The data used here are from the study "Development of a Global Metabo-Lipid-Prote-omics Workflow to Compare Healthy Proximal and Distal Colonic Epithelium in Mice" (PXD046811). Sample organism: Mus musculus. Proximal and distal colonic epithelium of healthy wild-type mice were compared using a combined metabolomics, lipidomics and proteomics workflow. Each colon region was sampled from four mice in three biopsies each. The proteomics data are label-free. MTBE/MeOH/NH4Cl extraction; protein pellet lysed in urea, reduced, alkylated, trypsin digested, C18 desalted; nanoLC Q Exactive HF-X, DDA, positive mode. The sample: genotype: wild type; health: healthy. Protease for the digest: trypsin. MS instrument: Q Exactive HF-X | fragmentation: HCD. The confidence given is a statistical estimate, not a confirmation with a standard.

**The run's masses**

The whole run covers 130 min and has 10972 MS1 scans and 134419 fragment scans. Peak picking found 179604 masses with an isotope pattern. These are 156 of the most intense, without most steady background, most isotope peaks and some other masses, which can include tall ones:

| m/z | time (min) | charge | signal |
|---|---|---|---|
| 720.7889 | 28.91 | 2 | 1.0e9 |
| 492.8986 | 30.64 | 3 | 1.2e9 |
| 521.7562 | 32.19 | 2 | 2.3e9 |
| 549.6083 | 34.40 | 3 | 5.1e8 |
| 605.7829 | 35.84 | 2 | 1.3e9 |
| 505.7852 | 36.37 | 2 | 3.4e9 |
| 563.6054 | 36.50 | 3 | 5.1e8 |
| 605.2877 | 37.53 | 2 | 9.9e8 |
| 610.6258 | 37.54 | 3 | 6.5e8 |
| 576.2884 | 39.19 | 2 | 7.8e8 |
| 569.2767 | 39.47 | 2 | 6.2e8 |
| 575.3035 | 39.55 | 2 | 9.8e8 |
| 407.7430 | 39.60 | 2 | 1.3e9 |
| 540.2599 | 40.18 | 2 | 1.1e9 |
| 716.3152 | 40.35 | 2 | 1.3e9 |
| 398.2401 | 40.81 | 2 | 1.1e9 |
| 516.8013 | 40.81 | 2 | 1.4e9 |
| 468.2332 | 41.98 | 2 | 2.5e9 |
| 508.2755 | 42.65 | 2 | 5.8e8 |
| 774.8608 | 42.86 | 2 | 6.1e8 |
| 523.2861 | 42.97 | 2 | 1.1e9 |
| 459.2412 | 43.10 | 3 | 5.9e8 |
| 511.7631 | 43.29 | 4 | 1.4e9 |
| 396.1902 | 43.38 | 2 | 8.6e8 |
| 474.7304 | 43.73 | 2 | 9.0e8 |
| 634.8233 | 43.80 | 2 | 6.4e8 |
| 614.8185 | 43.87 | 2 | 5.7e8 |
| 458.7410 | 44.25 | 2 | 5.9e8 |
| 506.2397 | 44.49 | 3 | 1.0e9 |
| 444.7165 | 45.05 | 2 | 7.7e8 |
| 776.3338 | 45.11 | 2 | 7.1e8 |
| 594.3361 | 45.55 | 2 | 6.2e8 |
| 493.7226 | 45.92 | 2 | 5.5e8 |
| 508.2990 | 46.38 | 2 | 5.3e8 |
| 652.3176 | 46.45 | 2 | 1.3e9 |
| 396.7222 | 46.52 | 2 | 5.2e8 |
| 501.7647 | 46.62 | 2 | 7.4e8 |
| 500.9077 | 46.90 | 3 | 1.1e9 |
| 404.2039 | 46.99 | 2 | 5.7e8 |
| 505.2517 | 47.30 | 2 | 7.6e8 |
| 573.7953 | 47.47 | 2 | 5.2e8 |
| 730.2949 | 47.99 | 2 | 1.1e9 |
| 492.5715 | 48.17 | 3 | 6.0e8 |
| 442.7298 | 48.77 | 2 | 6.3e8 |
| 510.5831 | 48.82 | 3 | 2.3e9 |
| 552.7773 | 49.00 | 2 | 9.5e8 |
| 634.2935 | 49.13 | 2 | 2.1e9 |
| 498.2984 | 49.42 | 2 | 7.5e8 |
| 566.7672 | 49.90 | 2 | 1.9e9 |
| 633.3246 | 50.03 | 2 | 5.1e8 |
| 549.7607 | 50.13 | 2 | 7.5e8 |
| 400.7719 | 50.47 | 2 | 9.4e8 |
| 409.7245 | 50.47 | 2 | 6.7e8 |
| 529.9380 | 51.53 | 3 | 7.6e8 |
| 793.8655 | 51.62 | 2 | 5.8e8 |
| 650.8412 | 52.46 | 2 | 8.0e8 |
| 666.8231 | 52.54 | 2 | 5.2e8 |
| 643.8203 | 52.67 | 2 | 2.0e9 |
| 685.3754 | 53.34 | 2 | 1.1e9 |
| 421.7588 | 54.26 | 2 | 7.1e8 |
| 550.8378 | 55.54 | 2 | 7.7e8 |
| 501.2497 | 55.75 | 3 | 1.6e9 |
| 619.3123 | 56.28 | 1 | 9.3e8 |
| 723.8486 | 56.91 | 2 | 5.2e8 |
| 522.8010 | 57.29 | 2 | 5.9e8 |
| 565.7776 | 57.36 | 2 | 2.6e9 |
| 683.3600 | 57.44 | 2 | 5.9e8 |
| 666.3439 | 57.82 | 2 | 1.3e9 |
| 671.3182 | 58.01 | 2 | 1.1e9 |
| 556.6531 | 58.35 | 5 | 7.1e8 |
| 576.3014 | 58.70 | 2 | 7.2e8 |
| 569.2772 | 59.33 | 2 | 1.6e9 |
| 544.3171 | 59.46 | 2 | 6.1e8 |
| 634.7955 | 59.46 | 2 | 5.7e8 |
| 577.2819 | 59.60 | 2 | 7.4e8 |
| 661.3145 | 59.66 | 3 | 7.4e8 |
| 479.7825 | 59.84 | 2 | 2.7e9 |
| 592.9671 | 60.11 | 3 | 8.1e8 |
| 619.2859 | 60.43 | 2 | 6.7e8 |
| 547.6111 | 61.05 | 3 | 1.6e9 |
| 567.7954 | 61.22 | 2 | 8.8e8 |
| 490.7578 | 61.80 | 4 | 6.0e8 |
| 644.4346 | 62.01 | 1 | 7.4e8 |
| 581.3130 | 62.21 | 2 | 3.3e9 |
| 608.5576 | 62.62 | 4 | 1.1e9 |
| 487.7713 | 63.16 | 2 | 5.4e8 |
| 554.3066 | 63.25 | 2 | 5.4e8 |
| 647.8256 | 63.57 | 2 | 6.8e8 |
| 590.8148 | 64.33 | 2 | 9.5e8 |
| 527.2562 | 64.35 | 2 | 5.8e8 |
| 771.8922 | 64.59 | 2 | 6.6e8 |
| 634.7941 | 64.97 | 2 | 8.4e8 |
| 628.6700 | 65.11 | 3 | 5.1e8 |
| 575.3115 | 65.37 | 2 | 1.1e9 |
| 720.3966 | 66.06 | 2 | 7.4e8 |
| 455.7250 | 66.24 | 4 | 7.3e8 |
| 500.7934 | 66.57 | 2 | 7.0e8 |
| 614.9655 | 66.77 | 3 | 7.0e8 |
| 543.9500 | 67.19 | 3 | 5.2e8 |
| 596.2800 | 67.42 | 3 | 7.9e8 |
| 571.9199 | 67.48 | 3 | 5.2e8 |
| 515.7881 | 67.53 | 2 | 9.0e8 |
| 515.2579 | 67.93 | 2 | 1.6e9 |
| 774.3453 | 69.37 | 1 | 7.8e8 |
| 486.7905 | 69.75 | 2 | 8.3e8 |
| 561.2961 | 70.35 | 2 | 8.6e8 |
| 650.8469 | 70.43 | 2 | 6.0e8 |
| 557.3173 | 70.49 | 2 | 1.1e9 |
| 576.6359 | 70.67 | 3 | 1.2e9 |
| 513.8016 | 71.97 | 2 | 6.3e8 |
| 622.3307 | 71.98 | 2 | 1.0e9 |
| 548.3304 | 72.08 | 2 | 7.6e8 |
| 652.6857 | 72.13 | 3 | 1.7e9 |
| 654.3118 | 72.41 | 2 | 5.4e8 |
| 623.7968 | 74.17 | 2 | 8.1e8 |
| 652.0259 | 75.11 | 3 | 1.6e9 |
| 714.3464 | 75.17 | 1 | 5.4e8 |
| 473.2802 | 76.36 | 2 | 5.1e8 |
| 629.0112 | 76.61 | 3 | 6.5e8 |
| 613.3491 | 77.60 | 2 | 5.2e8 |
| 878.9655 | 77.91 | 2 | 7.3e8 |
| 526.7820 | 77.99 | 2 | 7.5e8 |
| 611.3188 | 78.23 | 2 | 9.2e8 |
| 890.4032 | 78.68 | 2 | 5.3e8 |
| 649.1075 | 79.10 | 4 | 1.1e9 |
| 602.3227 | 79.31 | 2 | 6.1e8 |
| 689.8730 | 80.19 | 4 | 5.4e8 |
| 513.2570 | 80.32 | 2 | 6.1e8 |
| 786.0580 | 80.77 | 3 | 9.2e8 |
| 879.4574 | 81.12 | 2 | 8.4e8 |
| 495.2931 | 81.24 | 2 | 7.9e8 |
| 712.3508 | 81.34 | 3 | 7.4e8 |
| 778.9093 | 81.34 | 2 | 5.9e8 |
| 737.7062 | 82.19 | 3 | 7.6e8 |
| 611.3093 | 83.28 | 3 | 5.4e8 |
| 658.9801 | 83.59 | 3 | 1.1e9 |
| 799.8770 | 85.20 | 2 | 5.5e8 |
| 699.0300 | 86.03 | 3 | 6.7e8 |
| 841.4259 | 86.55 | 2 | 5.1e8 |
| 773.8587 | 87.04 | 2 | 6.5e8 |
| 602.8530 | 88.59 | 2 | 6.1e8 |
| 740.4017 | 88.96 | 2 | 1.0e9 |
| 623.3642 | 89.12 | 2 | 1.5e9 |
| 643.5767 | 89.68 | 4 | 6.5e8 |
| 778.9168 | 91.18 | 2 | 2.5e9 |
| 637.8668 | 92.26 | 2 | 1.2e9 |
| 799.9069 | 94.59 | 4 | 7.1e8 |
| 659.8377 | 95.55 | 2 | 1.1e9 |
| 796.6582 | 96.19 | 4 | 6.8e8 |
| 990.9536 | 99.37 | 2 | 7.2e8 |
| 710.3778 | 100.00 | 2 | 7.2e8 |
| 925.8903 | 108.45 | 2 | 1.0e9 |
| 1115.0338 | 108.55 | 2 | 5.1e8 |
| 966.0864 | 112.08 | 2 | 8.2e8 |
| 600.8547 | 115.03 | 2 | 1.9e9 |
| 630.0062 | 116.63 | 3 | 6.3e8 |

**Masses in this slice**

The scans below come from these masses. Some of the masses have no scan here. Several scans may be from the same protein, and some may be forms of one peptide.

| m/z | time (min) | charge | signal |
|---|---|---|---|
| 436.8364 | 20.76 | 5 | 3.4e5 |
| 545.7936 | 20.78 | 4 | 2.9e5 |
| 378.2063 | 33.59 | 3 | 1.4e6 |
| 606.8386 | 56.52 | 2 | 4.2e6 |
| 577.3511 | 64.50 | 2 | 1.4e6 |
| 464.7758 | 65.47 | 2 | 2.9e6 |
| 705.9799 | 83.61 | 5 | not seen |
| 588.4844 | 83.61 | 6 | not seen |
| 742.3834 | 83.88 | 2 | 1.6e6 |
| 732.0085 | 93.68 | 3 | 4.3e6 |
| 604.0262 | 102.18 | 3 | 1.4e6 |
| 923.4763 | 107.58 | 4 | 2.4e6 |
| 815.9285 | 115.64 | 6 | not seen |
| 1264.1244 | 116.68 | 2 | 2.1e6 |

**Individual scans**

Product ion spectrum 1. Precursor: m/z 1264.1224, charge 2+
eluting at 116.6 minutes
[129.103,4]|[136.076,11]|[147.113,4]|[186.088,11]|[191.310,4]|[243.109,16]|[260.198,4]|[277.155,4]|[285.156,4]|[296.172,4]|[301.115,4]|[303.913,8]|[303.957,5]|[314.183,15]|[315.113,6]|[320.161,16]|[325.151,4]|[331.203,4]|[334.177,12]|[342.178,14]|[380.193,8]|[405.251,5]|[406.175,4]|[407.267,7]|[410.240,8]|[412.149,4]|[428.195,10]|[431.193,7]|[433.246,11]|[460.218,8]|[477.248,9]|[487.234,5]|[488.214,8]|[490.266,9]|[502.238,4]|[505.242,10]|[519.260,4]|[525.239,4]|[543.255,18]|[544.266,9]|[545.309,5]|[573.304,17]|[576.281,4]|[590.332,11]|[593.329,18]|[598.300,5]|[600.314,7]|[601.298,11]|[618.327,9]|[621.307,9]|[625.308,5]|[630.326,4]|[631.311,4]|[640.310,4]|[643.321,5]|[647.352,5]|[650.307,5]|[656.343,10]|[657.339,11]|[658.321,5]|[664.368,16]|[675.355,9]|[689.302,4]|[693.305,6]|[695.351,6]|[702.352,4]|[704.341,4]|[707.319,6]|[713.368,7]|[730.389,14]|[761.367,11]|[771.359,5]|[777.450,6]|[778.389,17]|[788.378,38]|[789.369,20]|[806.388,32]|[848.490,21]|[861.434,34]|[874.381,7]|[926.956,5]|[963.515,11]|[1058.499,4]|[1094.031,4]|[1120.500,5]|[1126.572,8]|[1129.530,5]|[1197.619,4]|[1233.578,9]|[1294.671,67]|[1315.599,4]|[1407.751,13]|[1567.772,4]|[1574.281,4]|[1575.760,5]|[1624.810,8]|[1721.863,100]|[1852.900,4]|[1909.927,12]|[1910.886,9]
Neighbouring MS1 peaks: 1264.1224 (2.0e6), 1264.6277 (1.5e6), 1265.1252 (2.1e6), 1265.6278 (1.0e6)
Sequence: GQGVYLGMPGC[+57.0215]LPAYDALAGEFIK
Probability: 99%
Identified fragments: 129.103 y1-H2O | 136.076 Imm-Y | 147.113 y1 | 186.088 b2 | 243.109 b3 | 260.198 y2 | 277.155 int. YL | 285.156 int. QGV | 314.183 a4 | 315.113 int. PGC[+57.0215] | 320.161 int. GVY | 325.151 b4-NH3 | 334.177 int. YLG | 342.178 b4 | 407.267 y3 | 428.195 int. PGC[+57.0215]L | 433.246 int. GVYL | 477.248 a5 | 487.234 b5-H2O | 488.214 b5-NH3 | 505.242 b5 | 590.332 a6 | 593.329 y5 | 600.314 b6-H2O | 601.298 b6-NH3 | 618.327 b6 | 631.311 int. PAYDAL | 647.352 a7 | 657.339 b7-H2O | 658.321 b7-NH3 | 664.368 y6 | 675.355 b7 | 777.450 y7 | 778.389 a8 | 788.378 b8-H2O | 789.369 b8-NH3 | 806.388 b8 | 848.490 y8 | 861.434 y16++ | 926.956 y17++ | 963.515 y9 | 1120.500 b11 | 1126.572 y10 | 1197.619 y11 | 1233.578 b12 | 1294.671 y12 | 1407.751 y13 | 1624.810 y15 | 1721.863 y16 | 1852.900 y17 | 1909.927 y18

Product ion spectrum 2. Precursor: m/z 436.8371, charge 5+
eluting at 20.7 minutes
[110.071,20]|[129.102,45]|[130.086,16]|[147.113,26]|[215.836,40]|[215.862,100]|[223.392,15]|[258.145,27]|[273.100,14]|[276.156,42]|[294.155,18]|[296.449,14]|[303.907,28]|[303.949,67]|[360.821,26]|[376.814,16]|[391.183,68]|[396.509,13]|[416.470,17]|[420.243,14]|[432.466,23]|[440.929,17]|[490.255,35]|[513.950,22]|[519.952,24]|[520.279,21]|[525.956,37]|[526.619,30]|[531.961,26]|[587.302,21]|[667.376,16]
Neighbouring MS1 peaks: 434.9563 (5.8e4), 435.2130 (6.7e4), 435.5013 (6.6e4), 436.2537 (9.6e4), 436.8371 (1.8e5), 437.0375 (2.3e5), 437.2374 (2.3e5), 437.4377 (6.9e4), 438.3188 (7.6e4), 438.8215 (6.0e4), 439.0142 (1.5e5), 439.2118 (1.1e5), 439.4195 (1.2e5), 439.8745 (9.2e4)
Sequence: EKKPQKPVKEEQSGPVDEK
Probability: 90%
Identified fragments: 129.102 y1-H2O | 130.086 y1-NH3 | 147.113 y1 | 258.145 b2 | 276.156 y2 | 294.155 y5++ | 391.183 y3 | 490.255 y4 | 531.961 b14+++ | 587.302 y5

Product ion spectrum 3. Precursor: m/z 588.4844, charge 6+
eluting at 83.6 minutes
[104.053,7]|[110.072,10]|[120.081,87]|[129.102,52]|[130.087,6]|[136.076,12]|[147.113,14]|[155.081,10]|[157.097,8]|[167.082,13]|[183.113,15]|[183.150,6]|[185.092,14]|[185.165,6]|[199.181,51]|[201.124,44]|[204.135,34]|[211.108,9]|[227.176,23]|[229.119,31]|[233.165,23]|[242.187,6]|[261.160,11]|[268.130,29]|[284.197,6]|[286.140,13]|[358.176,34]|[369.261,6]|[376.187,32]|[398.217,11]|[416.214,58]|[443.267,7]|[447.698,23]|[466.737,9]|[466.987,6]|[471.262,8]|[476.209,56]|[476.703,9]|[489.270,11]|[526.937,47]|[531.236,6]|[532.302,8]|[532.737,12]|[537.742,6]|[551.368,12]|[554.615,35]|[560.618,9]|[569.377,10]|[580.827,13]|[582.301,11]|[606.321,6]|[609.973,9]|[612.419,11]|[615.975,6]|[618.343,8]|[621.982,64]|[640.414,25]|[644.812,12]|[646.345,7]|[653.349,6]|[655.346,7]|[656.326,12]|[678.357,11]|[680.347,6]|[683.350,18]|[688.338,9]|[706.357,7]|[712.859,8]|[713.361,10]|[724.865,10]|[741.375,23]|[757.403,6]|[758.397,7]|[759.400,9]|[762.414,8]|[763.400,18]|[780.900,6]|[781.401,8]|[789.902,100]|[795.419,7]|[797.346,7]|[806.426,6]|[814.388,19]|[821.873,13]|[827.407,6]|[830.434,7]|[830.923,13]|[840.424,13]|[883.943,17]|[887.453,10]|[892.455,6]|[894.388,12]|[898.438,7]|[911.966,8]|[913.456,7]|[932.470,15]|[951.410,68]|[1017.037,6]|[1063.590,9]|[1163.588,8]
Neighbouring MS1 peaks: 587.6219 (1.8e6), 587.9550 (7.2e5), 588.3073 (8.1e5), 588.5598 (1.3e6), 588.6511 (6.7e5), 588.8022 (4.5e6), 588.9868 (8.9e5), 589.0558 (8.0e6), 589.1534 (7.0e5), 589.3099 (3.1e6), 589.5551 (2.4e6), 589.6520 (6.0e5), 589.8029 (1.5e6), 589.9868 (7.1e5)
Sequence: IFHVTDNAVIKPGTPLYAAHFRPGQYVDVTAK
Probability: 90%
Identified fragments: 110.072 Imm-H | 120.081 Imm-F | 129.102 y1-H2O | 130.087 y1-NH3 | 136.076 Imm-Y | 147.113 y1 | 201.124 y2-NH3 | 233.165 a2 | 261.160 b2 | 398.217 b3 | 678.357 y18+++ | 713.361 b6 | 759.400 y13++ | 763.400 y21+++ | 795.419 y7 | 827.407 b7 | 830.434 y15++ | 898.438 b8 | 911.966 y16++ | 1017.037 y18++
Further peaks fit a co-eluting peptide: EVFLPSTPGLGMHVEVKDPDGK, 4+, precursor 588.80. Ions: 204.135 y2 | 229.119 b2 | 376.187 b3 | 416.214 y4 | 489.270 b4 | 887.453 y8

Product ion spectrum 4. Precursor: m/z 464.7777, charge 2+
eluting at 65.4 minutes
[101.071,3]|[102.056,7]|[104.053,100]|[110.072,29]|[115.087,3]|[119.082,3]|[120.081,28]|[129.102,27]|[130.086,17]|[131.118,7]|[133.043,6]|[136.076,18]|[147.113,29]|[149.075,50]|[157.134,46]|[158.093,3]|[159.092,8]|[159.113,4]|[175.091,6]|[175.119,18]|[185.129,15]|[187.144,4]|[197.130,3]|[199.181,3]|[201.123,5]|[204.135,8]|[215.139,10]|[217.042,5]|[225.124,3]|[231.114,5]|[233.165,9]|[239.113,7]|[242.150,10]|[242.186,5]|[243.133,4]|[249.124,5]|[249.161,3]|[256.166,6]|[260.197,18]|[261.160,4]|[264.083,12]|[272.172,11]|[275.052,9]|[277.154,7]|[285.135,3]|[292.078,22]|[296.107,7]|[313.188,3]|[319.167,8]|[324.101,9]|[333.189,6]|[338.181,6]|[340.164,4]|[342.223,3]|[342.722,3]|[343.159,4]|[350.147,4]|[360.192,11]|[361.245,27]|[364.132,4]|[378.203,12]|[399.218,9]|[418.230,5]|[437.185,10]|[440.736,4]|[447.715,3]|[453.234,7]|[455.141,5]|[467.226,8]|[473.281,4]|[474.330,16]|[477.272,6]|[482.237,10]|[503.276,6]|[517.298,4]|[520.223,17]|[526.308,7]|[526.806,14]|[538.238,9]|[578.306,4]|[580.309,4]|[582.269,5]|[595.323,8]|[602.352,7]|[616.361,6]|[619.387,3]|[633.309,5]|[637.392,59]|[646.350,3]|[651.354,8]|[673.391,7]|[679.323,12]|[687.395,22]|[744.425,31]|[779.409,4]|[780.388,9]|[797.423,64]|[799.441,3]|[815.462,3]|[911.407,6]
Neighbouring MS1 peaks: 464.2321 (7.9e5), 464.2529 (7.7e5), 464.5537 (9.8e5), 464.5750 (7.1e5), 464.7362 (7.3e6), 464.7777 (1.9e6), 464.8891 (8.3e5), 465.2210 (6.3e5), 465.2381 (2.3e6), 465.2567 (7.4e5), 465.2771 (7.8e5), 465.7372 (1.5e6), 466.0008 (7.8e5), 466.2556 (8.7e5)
Sequence: LAAALAAAEK
Probability: 90%
Identified fragments: 102.056 Imm-E | 129.102 y1-H2O | 130.086 y1-NH3 | 147.113 y1 | 157.134 a2 | 185.129 b2 | 256.166 b3 | 418.230 y4 | 602.352 y6 | 673.391 y7 | 744.425 y8 | 815.462 y9
Further peaks fit a co-eluting peptide: MC[+57.0215]YLTIK, 2+, precursor 464.74. Ions: 260.197 y2 | 292.078 b2 | 361.245 y3 | 455.141 b3 | 474.330 y4 | 637.392 y5 | 797.423 y6

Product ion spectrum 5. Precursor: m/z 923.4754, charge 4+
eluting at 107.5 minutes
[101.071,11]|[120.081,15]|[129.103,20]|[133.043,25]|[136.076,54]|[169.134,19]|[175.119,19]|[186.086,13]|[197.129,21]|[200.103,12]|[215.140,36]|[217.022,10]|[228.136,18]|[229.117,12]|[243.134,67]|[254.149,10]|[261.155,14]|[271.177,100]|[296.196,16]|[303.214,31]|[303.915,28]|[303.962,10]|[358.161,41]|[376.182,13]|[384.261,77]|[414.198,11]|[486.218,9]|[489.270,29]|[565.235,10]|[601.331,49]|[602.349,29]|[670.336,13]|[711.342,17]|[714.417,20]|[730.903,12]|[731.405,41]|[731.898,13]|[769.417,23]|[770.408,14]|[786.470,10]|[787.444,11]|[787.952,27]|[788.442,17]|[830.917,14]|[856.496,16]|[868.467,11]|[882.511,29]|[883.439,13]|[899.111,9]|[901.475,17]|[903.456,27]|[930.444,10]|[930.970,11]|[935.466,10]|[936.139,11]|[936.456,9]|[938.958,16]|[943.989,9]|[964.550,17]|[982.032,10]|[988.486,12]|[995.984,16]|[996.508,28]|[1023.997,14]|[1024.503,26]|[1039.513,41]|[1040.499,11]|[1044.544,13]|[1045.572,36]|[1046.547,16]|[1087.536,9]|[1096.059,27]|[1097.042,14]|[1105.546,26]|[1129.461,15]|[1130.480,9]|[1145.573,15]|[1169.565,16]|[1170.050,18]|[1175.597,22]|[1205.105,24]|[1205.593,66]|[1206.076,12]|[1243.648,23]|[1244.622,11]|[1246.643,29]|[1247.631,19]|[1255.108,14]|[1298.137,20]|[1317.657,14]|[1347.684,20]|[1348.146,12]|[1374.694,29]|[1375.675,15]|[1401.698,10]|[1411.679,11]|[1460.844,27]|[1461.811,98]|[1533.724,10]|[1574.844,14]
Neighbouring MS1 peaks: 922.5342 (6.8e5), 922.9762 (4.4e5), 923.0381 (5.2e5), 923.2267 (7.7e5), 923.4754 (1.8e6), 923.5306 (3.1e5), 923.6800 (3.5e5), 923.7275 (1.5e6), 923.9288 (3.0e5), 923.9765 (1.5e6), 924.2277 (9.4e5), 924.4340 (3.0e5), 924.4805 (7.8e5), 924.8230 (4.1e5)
Sequence: KGQELVNIYC[+57.0215]PVVISNAGMFNTYQHLLPETVR
Probability: 90%
Identified fragments: 101.071 Imm-Q | 120.081 Imm-F | 133.043 Imm-C(cam) | 136.076 Imm-Y | 175.119 y1 | 296.196 int. PVV | 601.331 y5 | 714.417 y6 | 769.417 b7 | 882.511 b8 | 903.456 y15++ | 930.444 y16-NH3++ | 938.958 y16++ | 964.550 y8 | 995.984 y17++ | 1039.513 y18++ | 1045.572 b9 | 1087.536 y19-NH3++ | 1096.059 y19++ | 1145.573 y20++ | 1205.593 b10 | 1243.648 y22++ | 1401.698 b12

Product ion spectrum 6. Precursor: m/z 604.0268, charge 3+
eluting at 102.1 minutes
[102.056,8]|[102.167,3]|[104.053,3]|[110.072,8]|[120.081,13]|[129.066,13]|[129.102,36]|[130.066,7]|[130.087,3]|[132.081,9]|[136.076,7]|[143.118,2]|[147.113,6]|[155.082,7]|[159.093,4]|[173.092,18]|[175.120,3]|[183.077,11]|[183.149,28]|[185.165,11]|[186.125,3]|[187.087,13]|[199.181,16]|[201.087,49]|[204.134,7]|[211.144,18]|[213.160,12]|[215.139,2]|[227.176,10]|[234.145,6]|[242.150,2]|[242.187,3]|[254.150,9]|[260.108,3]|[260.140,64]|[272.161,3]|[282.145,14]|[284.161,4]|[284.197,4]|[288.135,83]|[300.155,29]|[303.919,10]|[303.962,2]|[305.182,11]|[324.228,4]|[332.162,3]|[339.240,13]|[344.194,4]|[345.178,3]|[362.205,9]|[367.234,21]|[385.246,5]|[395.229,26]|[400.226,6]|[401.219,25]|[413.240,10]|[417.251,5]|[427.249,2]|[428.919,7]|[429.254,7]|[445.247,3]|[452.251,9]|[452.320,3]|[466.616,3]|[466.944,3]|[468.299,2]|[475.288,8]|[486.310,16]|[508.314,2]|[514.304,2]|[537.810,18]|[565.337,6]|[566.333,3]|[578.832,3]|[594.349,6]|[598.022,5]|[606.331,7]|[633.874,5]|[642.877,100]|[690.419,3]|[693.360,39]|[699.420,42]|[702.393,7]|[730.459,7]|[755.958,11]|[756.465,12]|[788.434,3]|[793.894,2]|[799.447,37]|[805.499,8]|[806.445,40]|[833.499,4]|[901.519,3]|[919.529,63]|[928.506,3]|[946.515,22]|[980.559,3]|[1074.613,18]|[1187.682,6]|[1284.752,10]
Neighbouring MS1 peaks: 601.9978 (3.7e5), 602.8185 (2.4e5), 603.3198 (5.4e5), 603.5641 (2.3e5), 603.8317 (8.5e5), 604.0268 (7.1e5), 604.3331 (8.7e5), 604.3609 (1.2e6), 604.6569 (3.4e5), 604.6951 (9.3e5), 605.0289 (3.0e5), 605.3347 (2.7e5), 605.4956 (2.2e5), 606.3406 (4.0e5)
Sequence: EAVILPIKFPHLFTGK
Probability: 99%
Identified fragments: 102.056 a1 | 110.072 Imm-H | 120.081 Imm-F | 129.102 y1-H2O | 130.087 y1-NH3 | 147.113 y1 | 173.092 a2 | 183.077 b2-H2O | 183.149 int. LP-CO | 185.165 int. VI-CO | 186.125 y2-H2O | 199.181 int. IL-CO | 201.087 b2 | 204.134 y2 | 211.144 int. LP | 213.160 int. VI | 227.176 int. IL | 242.187 int. IK | 272.161 a3 | 282.145 b3-H2O | 284.197 int. AVI | 300.155 b3 | 305.182 y3 | 324.228 int. ILP | 339.240 int. PIK | 385.246 a4 | 395.229 b4-H2O | 400.226 y7++ | 413.240 b4 | 452.251 y4 | 452.320 int. LPIK | 486.310 int. PIKF | 508.314 b5-H2O | 537.810 y9++ | 565.337 y5 | 594.349 y10++ | 598.022 p-H2O+++ | 633.874 y11-H2O++ | 642.877 y11++ | 690.419 y12-H2O++ | 699.420 y12++ | 702.393 y6 | 755.958 y13++ | 756.465 y13++ isotope | 799.447 y7 | 805.499 y14++ | 928.506 y8-H2O | 946.515 y8 | 1074.613 y9 | 1187.682 y10 | 1284.752 y11
Further peaks fit a co-eluting peptide: TWLLSMIQSK, 2+, precursor 603.83. Ions: 234.145 y2 | 288.135 b2 | 362.205 y3 | 401.219 b3 | 475.288 y4 | 514.304 b4 | 606.331 y5 | 693.360 y6 | 806.445 y7 | 919.529 y8

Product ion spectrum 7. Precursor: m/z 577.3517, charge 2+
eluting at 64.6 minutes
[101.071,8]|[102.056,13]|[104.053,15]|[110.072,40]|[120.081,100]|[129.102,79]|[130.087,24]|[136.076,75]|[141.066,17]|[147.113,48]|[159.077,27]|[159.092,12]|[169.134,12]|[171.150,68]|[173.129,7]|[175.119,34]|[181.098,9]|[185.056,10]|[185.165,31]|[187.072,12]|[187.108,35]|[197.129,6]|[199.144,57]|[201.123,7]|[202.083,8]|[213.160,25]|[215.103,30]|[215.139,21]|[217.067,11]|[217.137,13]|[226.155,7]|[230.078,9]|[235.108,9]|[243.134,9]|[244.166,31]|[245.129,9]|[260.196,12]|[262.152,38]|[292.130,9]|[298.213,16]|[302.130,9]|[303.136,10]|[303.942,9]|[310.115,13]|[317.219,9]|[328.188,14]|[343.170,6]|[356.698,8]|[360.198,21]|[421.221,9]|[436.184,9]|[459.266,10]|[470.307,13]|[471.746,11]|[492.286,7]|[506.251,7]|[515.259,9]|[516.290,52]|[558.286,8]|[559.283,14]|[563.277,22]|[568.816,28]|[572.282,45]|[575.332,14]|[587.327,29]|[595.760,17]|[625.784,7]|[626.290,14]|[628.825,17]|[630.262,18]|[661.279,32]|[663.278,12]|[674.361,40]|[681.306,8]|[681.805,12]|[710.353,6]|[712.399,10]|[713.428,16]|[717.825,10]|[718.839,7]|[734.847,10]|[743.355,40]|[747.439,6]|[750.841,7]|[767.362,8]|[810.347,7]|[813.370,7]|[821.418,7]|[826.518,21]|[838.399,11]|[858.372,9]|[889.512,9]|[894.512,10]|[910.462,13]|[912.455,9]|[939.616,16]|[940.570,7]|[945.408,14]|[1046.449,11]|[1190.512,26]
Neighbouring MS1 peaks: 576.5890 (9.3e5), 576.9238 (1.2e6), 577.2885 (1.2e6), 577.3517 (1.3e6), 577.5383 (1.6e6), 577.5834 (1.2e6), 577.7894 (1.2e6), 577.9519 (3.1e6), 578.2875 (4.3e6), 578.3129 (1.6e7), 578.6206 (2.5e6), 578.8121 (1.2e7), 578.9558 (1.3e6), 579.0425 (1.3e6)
Sequence: DVLLARPELK
Probability: 90%
Identified fragments: 102.056 Imm-E | 129.102 y1-H2O | 130.087 y1-NH3 | 147.113 y1 | 187.108 a2 | 215.103 b2 | 260.196 y2 | 328.188 b3 | 470.307 y8++ | 713.428 y6 | 747.439 b7-H2O | 826.518 y7 | 894.512 b8 | 939.616 y8
Further peaks fit a co-eluting peptide: RLTGFHETSNINDFSAGVANR, 4+, precursor 577.29. Ions: 175.119 y1 | 360.198 y3 | 459.266 y4 | 516.290 y5 | 575.332 b5 | 587.327 y6 | 674.361 y7

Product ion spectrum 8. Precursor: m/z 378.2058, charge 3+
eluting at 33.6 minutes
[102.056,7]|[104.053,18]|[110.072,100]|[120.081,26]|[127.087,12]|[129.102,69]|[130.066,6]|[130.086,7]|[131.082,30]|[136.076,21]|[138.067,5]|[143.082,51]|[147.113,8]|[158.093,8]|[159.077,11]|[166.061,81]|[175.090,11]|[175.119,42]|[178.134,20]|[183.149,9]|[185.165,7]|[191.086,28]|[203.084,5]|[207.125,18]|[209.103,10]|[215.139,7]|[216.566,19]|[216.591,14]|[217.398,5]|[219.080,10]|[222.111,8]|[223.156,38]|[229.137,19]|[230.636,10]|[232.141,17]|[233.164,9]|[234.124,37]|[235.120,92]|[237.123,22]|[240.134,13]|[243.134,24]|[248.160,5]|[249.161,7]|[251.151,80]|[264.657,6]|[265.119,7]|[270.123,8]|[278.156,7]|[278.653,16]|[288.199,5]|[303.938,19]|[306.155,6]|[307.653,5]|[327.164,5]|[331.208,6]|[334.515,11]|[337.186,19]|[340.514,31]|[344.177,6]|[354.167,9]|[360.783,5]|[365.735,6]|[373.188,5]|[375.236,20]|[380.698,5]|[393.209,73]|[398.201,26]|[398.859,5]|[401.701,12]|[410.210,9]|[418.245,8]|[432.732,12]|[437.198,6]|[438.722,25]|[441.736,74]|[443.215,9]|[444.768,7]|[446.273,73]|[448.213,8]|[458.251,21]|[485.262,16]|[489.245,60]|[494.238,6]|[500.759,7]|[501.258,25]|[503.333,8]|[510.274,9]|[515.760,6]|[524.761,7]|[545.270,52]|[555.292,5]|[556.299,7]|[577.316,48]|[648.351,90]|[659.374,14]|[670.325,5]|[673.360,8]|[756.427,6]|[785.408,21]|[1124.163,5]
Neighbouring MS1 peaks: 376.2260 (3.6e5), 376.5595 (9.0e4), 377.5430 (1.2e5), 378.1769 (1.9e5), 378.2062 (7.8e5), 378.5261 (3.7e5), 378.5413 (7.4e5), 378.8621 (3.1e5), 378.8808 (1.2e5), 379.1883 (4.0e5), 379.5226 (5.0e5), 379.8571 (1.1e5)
Sequence: LHPHAMASIR
Probability: 99%
Identified fragments: 104.053 Imm-M | 110.072 Imm-H | 158.093 y1-NH3 | 175.119 y1 | 223.156 a2 | 243.134 b4++ | 251.151 b2 | 278.653 b5++ | 306.155 int. PHA | 340.514 y9+++ | 344.177 b6++ | 375.236 y3 | 393.209 y7++ | 432.732 y8-H2O++ | 437.198 int. PHAM | 441.736 y8++ | 443.215 int. HPHA | 446.273 y4 | 485.262 b4 | 501.258 y9-H2O++ | 556.299 b5 | 577.316 y5 | 648.351 y6 | 785.408 y7

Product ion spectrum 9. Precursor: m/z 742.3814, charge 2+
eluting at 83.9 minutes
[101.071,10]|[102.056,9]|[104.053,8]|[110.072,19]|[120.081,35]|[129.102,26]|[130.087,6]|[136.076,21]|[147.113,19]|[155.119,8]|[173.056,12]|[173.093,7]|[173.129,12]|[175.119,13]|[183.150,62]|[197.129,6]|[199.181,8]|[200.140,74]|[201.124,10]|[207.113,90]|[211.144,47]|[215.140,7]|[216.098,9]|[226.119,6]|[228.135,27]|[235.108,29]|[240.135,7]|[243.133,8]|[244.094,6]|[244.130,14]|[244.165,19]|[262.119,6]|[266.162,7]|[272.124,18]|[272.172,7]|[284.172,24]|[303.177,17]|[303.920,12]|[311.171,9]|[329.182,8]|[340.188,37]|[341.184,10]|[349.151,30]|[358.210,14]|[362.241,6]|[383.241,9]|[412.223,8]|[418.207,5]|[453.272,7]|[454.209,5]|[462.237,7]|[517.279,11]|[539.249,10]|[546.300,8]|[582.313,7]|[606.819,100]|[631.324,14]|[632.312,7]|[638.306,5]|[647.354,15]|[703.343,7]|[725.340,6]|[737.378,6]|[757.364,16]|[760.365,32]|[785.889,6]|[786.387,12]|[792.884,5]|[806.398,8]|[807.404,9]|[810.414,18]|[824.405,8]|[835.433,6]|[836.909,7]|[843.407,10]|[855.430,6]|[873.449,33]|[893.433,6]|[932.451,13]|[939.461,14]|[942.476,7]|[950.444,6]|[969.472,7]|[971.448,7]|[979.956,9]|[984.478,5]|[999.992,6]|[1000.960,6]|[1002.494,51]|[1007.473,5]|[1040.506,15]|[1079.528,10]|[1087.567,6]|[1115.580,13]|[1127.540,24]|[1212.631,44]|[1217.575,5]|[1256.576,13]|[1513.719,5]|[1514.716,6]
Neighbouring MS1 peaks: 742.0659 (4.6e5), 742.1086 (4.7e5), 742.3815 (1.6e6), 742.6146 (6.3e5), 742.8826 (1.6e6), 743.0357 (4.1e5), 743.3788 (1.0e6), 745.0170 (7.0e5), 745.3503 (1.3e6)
Sequence: DGVPLEIEC[+57.0215]INPK
Probability: 99%
Identified fragments: 102.056 Imm-E | 129.102 y1-H2O | 130.087 y1-NH3 | 147.113 y1 | 173.056 b2 | 244.130 a3 | 244.165 y2 | 272.124 b3 | 340.188 int. PLE | 341.184 y3-NH3 | 358.210 y3 | 453.272 int. PLEI | 582.313 int. PLEIE | 606.819 y10++ | 631.324 y5 | 647.354 y11-H2O++ | 760.365 y6 | 873.449 y7 | 984.478 y8-H2O | 1002.494 y8 | 1115.580 y9 | 1212.631 y10

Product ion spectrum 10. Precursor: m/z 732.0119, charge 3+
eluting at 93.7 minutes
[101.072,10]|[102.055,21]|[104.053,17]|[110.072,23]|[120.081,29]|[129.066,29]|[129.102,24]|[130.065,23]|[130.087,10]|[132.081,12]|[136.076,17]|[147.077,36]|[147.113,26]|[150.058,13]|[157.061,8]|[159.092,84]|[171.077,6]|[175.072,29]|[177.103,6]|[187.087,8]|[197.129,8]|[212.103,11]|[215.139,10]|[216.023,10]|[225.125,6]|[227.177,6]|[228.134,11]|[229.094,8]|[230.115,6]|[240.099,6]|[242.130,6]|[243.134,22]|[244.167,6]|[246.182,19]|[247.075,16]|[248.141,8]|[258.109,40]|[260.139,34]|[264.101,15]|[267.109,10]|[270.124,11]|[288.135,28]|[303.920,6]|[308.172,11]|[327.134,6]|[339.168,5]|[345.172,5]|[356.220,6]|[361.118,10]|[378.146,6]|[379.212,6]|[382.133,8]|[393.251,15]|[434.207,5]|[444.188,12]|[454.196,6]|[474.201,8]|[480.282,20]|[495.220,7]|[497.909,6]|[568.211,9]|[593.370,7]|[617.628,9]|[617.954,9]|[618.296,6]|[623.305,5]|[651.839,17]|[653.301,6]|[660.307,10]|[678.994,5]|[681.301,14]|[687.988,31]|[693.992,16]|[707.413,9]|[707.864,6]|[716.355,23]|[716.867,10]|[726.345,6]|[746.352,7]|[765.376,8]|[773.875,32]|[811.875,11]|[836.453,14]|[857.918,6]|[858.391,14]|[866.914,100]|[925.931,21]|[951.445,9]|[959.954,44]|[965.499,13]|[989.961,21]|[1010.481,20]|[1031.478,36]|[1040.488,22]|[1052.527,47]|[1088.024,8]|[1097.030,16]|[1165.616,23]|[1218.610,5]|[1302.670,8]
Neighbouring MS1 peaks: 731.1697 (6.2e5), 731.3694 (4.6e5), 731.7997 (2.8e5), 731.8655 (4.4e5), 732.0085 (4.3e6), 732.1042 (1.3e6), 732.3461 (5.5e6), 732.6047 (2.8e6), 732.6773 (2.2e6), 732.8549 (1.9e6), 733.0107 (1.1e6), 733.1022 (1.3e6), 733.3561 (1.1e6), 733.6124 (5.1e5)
Sequence: SSTWWDEHLSEENLSFVK
Probability: 99%
Identified fragments: 102.055 Imm-E | 110.072 Imm-H | 120.081 Imm-F | 129.102 y1-H2O | 130.087 y1-NH3 | 147.077 a2 | 147.113 y1 | 157.061 b2-H2O | 159.092 Imm-W | 175.072 b2 | 197.129 y3++ | 228.134 int. NL | 246.182 y2 | 258.109 b3-H2O | 260.139 int. TW-CO | 267.109 int. EH | 270.124 int. TW-H2O | 288.135 int. TW | 393.251 y3 | 444.188 b4-H2O | 480.282 y4 | 495.220 int. DEHL | 593.370 y5 | 651.839 y11++ | 707.413 y6 | 716.355 y12++ | 773.875 y13++ | 836.453 y7 | 857.918 y14-H2O++ | 866.914 y14++ | 951.445 y15-NH3++ | 959.954 y15++ | 965.499 y8 | 1010.481 y16++ | 1052.527 y9 | 1165.616 y10 | 1302.670 y11

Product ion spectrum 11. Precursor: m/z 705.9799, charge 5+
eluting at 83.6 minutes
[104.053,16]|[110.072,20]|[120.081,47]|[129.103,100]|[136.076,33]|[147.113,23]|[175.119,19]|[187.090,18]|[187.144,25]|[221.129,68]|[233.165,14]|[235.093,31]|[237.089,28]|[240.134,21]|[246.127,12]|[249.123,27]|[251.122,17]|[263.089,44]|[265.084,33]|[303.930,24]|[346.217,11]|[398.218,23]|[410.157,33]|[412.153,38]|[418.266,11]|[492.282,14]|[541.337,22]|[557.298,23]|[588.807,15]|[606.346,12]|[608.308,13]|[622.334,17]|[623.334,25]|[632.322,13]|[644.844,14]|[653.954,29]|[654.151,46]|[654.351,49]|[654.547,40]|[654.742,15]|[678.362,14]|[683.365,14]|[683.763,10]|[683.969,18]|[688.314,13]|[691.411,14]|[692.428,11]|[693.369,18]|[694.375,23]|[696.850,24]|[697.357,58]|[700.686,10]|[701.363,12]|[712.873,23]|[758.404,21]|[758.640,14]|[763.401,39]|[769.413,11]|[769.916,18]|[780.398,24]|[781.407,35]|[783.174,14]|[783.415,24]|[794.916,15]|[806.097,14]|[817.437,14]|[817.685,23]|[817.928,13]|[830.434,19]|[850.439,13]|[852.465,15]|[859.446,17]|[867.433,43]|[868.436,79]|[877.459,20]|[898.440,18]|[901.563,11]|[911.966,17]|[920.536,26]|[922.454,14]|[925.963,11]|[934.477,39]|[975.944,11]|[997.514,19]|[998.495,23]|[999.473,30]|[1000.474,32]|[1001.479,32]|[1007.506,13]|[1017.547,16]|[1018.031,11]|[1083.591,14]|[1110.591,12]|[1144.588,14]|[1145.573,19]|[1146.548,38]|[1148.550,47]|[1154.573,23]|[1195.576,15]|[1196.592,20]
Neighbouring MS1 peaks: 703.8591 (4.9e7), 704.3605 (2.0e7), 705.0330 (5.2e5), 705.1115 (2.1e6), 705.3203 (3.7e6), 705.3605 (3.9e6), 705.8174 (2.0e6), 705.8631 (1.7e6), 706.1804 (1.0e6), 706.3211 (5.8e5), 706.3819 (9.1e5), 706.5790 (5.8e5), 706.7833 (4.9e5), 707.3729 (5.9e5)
Same neutral mass as scan 3, at another charge and at about the same time. Recurring here: scan 3's b3, b8, y1, y15++, y16++, y18+++ and y21+++.
Sequence: IFHVTDNAVIKPGTPLYAAHFRPGQYVDVTAK
Probability: 90%
Identified fragments: 110.072 Imm-H | 120.081 Imm-F | 129.103 y1-H2O | 136.076 Imm-Y | 147.113 y1 | 233.165 a2 | 398.218 b3 | 418.266 y4 | 608.308 y16+++ | 678.362 y18+++ | 683.365 y31^5 | 763.401 y21+++ | 794.916 y14++ | 806.097 y22+++ | 830.434 y15++ | 852.465 b16++ | 898.440 b8 | 911.966 y16++ | 997.514 b9 | 1110.591 b10 | 1144.588 y21++

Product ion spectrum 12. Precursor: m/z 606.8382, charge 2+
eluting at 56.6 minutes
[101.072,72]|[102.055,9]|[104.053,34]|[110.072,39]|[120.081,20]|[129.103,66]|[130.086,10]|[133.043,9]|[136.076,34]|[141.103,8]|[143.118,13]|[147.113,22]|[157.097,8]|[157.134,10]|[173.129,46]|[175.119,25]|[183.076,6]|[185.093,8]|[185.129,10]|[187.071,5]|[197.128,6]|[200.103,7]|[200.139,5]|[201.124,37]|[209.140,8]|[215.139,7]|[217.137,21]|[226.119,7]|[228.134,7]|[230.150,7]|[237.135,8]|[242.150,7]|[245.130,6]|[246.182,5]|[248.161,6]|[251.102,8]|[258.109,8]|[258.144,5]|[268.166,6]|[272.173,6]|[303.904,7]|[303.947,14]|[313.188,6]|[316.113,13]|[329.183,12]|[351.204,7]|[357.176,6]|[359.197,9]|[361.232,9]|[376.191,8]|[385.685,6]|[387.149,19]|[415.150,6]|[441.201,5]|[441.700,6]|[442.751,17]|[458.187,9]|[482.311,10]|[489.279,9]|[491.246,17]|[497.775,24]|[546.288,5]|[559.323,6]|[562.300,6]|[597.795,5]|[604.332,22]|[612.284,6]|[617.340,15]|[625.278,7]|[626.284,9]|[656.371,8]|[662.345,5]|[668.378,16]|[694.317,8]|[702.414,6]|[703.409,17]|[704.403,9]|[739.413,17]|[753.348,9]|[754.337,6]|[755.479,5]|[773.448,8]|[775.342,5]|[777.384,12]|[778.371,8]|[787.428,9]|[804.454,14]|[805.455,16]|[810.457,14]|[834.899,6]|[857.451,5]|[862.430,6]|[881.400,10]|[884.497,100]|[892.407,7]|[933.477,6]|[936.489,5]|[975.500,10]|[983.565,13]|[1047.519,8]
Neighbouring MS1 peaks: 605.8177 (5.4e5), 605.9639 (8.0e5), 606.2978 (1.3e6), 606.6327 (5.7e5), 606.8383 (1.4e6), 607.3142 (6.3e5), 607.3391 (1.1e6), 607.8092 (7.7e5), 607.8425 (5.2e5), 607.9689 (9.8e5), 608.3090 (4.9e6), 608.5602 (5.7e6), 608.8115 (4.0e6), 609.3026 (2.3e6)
Sequence: SLQPAVQIGSGR
Probability: 99%
Identified fragments: 101.072 Imm-Q | 173.129 a2 | 175.119 y1 | 201.124 b2 | 258.144 int. IGS | 268.166 int. PAV | 329.183 b3 | 376.191 y4 | 442.751 y9++ | 489.279 y5 | 497.775 y10-H2O++ | 617.340 y6 | 884.497 y9

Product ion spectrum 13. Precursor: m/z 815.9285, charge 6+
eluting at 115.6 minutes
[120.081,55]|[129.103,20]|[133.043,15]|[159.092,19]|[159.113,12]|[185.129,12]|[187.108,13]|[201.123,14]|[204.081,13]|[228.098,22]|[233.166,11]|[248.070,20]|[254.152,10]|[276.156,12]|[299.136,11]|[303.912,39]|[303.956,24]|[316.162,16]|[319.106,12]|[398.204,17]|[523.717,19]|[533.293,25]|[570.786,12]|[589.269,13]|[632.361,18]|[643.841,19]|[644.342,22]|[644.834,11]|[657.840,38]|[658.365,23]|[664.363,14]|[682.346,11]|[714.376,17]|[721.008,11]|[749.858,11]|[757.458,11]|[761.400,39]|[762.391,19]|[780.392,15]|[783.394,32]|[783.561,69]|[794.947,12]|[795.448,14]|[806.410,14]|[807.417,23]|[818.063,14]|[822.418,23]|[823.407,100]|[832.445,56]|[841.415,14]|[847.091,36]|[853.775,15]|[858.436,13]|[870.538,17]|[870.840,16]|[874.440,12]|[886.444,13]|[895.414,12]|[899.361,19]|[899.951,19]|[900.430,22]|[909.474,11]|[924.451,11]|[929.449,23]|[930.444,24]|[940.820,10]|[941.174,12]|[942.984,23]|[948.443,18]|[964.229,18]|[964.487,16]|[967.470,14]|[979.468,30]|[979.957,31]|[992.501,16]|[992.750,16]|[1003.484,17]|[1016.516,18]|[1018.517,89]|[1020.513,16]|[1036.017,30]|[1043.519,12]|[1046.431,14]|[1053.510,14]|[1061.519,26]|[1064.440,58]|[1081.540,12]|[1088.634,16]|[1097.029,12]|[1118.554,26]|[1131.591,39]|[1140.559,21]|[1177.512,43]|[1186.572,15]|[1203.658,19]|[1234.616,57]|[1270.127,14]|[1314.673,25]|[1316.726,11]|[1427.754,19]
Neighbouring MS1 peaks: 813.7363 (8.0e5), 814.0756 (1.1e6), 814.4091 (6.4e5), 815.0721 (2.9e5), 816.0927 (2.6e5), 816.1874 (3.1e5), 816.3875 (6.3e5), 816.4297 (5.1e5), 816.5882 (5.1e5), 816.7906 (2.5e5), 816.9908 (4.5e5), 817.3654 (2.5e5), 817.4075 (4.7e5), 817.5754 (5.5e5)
Sequence: MFQAPDLALVVEFILMFYKEKPIDWLLDHILWVKVC[+57.0215]NPEK with an M+2 precursor
Probability: 25%
Alternative assignments: ILTHFYQGVVQQFLVLLTTSSDESLQFLSFRLDFNEHYKAR (10%); other (65%)
The evidence is split between these peptides.
Identified fragments (first sequence): 120.081 Imm-F | 129.103 y1-H2O | 133.043 Imm-C(cam) | 159.092 Imm-W | 187.108 y3++ | 276.156 y2 | 874.440 y7 | 1314.673 b12 | 1316.726 y21++

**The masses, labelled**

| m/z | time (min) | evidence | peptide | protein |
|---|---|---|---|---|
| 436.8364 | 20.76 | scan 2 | EKKPQKPVKEEQSGPVDEK | Vps4b |
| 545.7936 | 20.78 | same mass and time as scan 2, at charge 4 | EKKPQKPVKEEQSGPVDEK | Vps4b |
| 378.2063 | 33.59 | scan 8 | LHPHAMASIR | Retsat |
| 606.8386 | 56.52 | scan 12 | SLQPAVQIGSGR | Mgat4a |
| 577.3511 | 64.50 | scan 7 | DVLLARPELK | Dhx32 |
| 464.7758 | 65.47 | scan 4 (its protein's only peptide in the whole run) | LAAALAAAEK | Mast2 (rests on one peptide) |
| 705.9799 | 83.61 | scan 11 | IFHVTDNAVIKPGTPLYAAHFRPGQYVDVTAK | Mrpl3 |
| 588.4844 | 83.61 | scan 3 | IFHVTDNAVIKPGTPLYAAHFRPGQYVDVTAK | Mrpl3 |
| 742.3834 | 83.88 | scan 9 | DGVPLEIEC[+57.0215]INPK | Cpne2 |
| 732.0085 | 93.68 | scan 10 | SSTWWDEHLSEENLSFVK | Mrpl3 |
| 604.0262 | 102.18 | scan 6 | EAVILPIKFPHLFTGK | Vps4b (or a close relative) |
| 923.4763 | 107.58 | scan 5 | KGQELVNIYC[+57.0215]PVVISNAGMFNTYQHLLPETVR | Retsat |
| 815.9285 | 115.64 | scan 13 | MFQAPDLALVVEFILMFYKEKPIDWLLDHILWVKVC[+57.0215]NPEK with an M+2 precursor (only a guess) | Mgat4a, if the peptide is right |
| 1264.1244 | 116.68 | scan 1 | GQGVYLGMPGC[+57.0215]LPAYDALAGEFIK | Erp29 |

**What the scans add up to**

- Scans 2 and 6: 2 peptides of Vacuolar protein sorting-associated protein 4B (Vps4b, P46467). These scans cover residues 80-98 and 148-163 of its 444 residues. 1 of the peptides could also come from a close relative.
- Scans 3, 10 and 11: 2 peptides of Large ribosomal subunit protein uL3m (Mrpl3, Q99N95). These scans cover residues 45-62 and 178-209 of its 348 residues.
- Scans 5 and 8: 2 peptides of All-trans-retinol 13,14-reductase (Retsat, Q64FW2). These scans cover residues 337-368 and 543-552 of its 609 residues.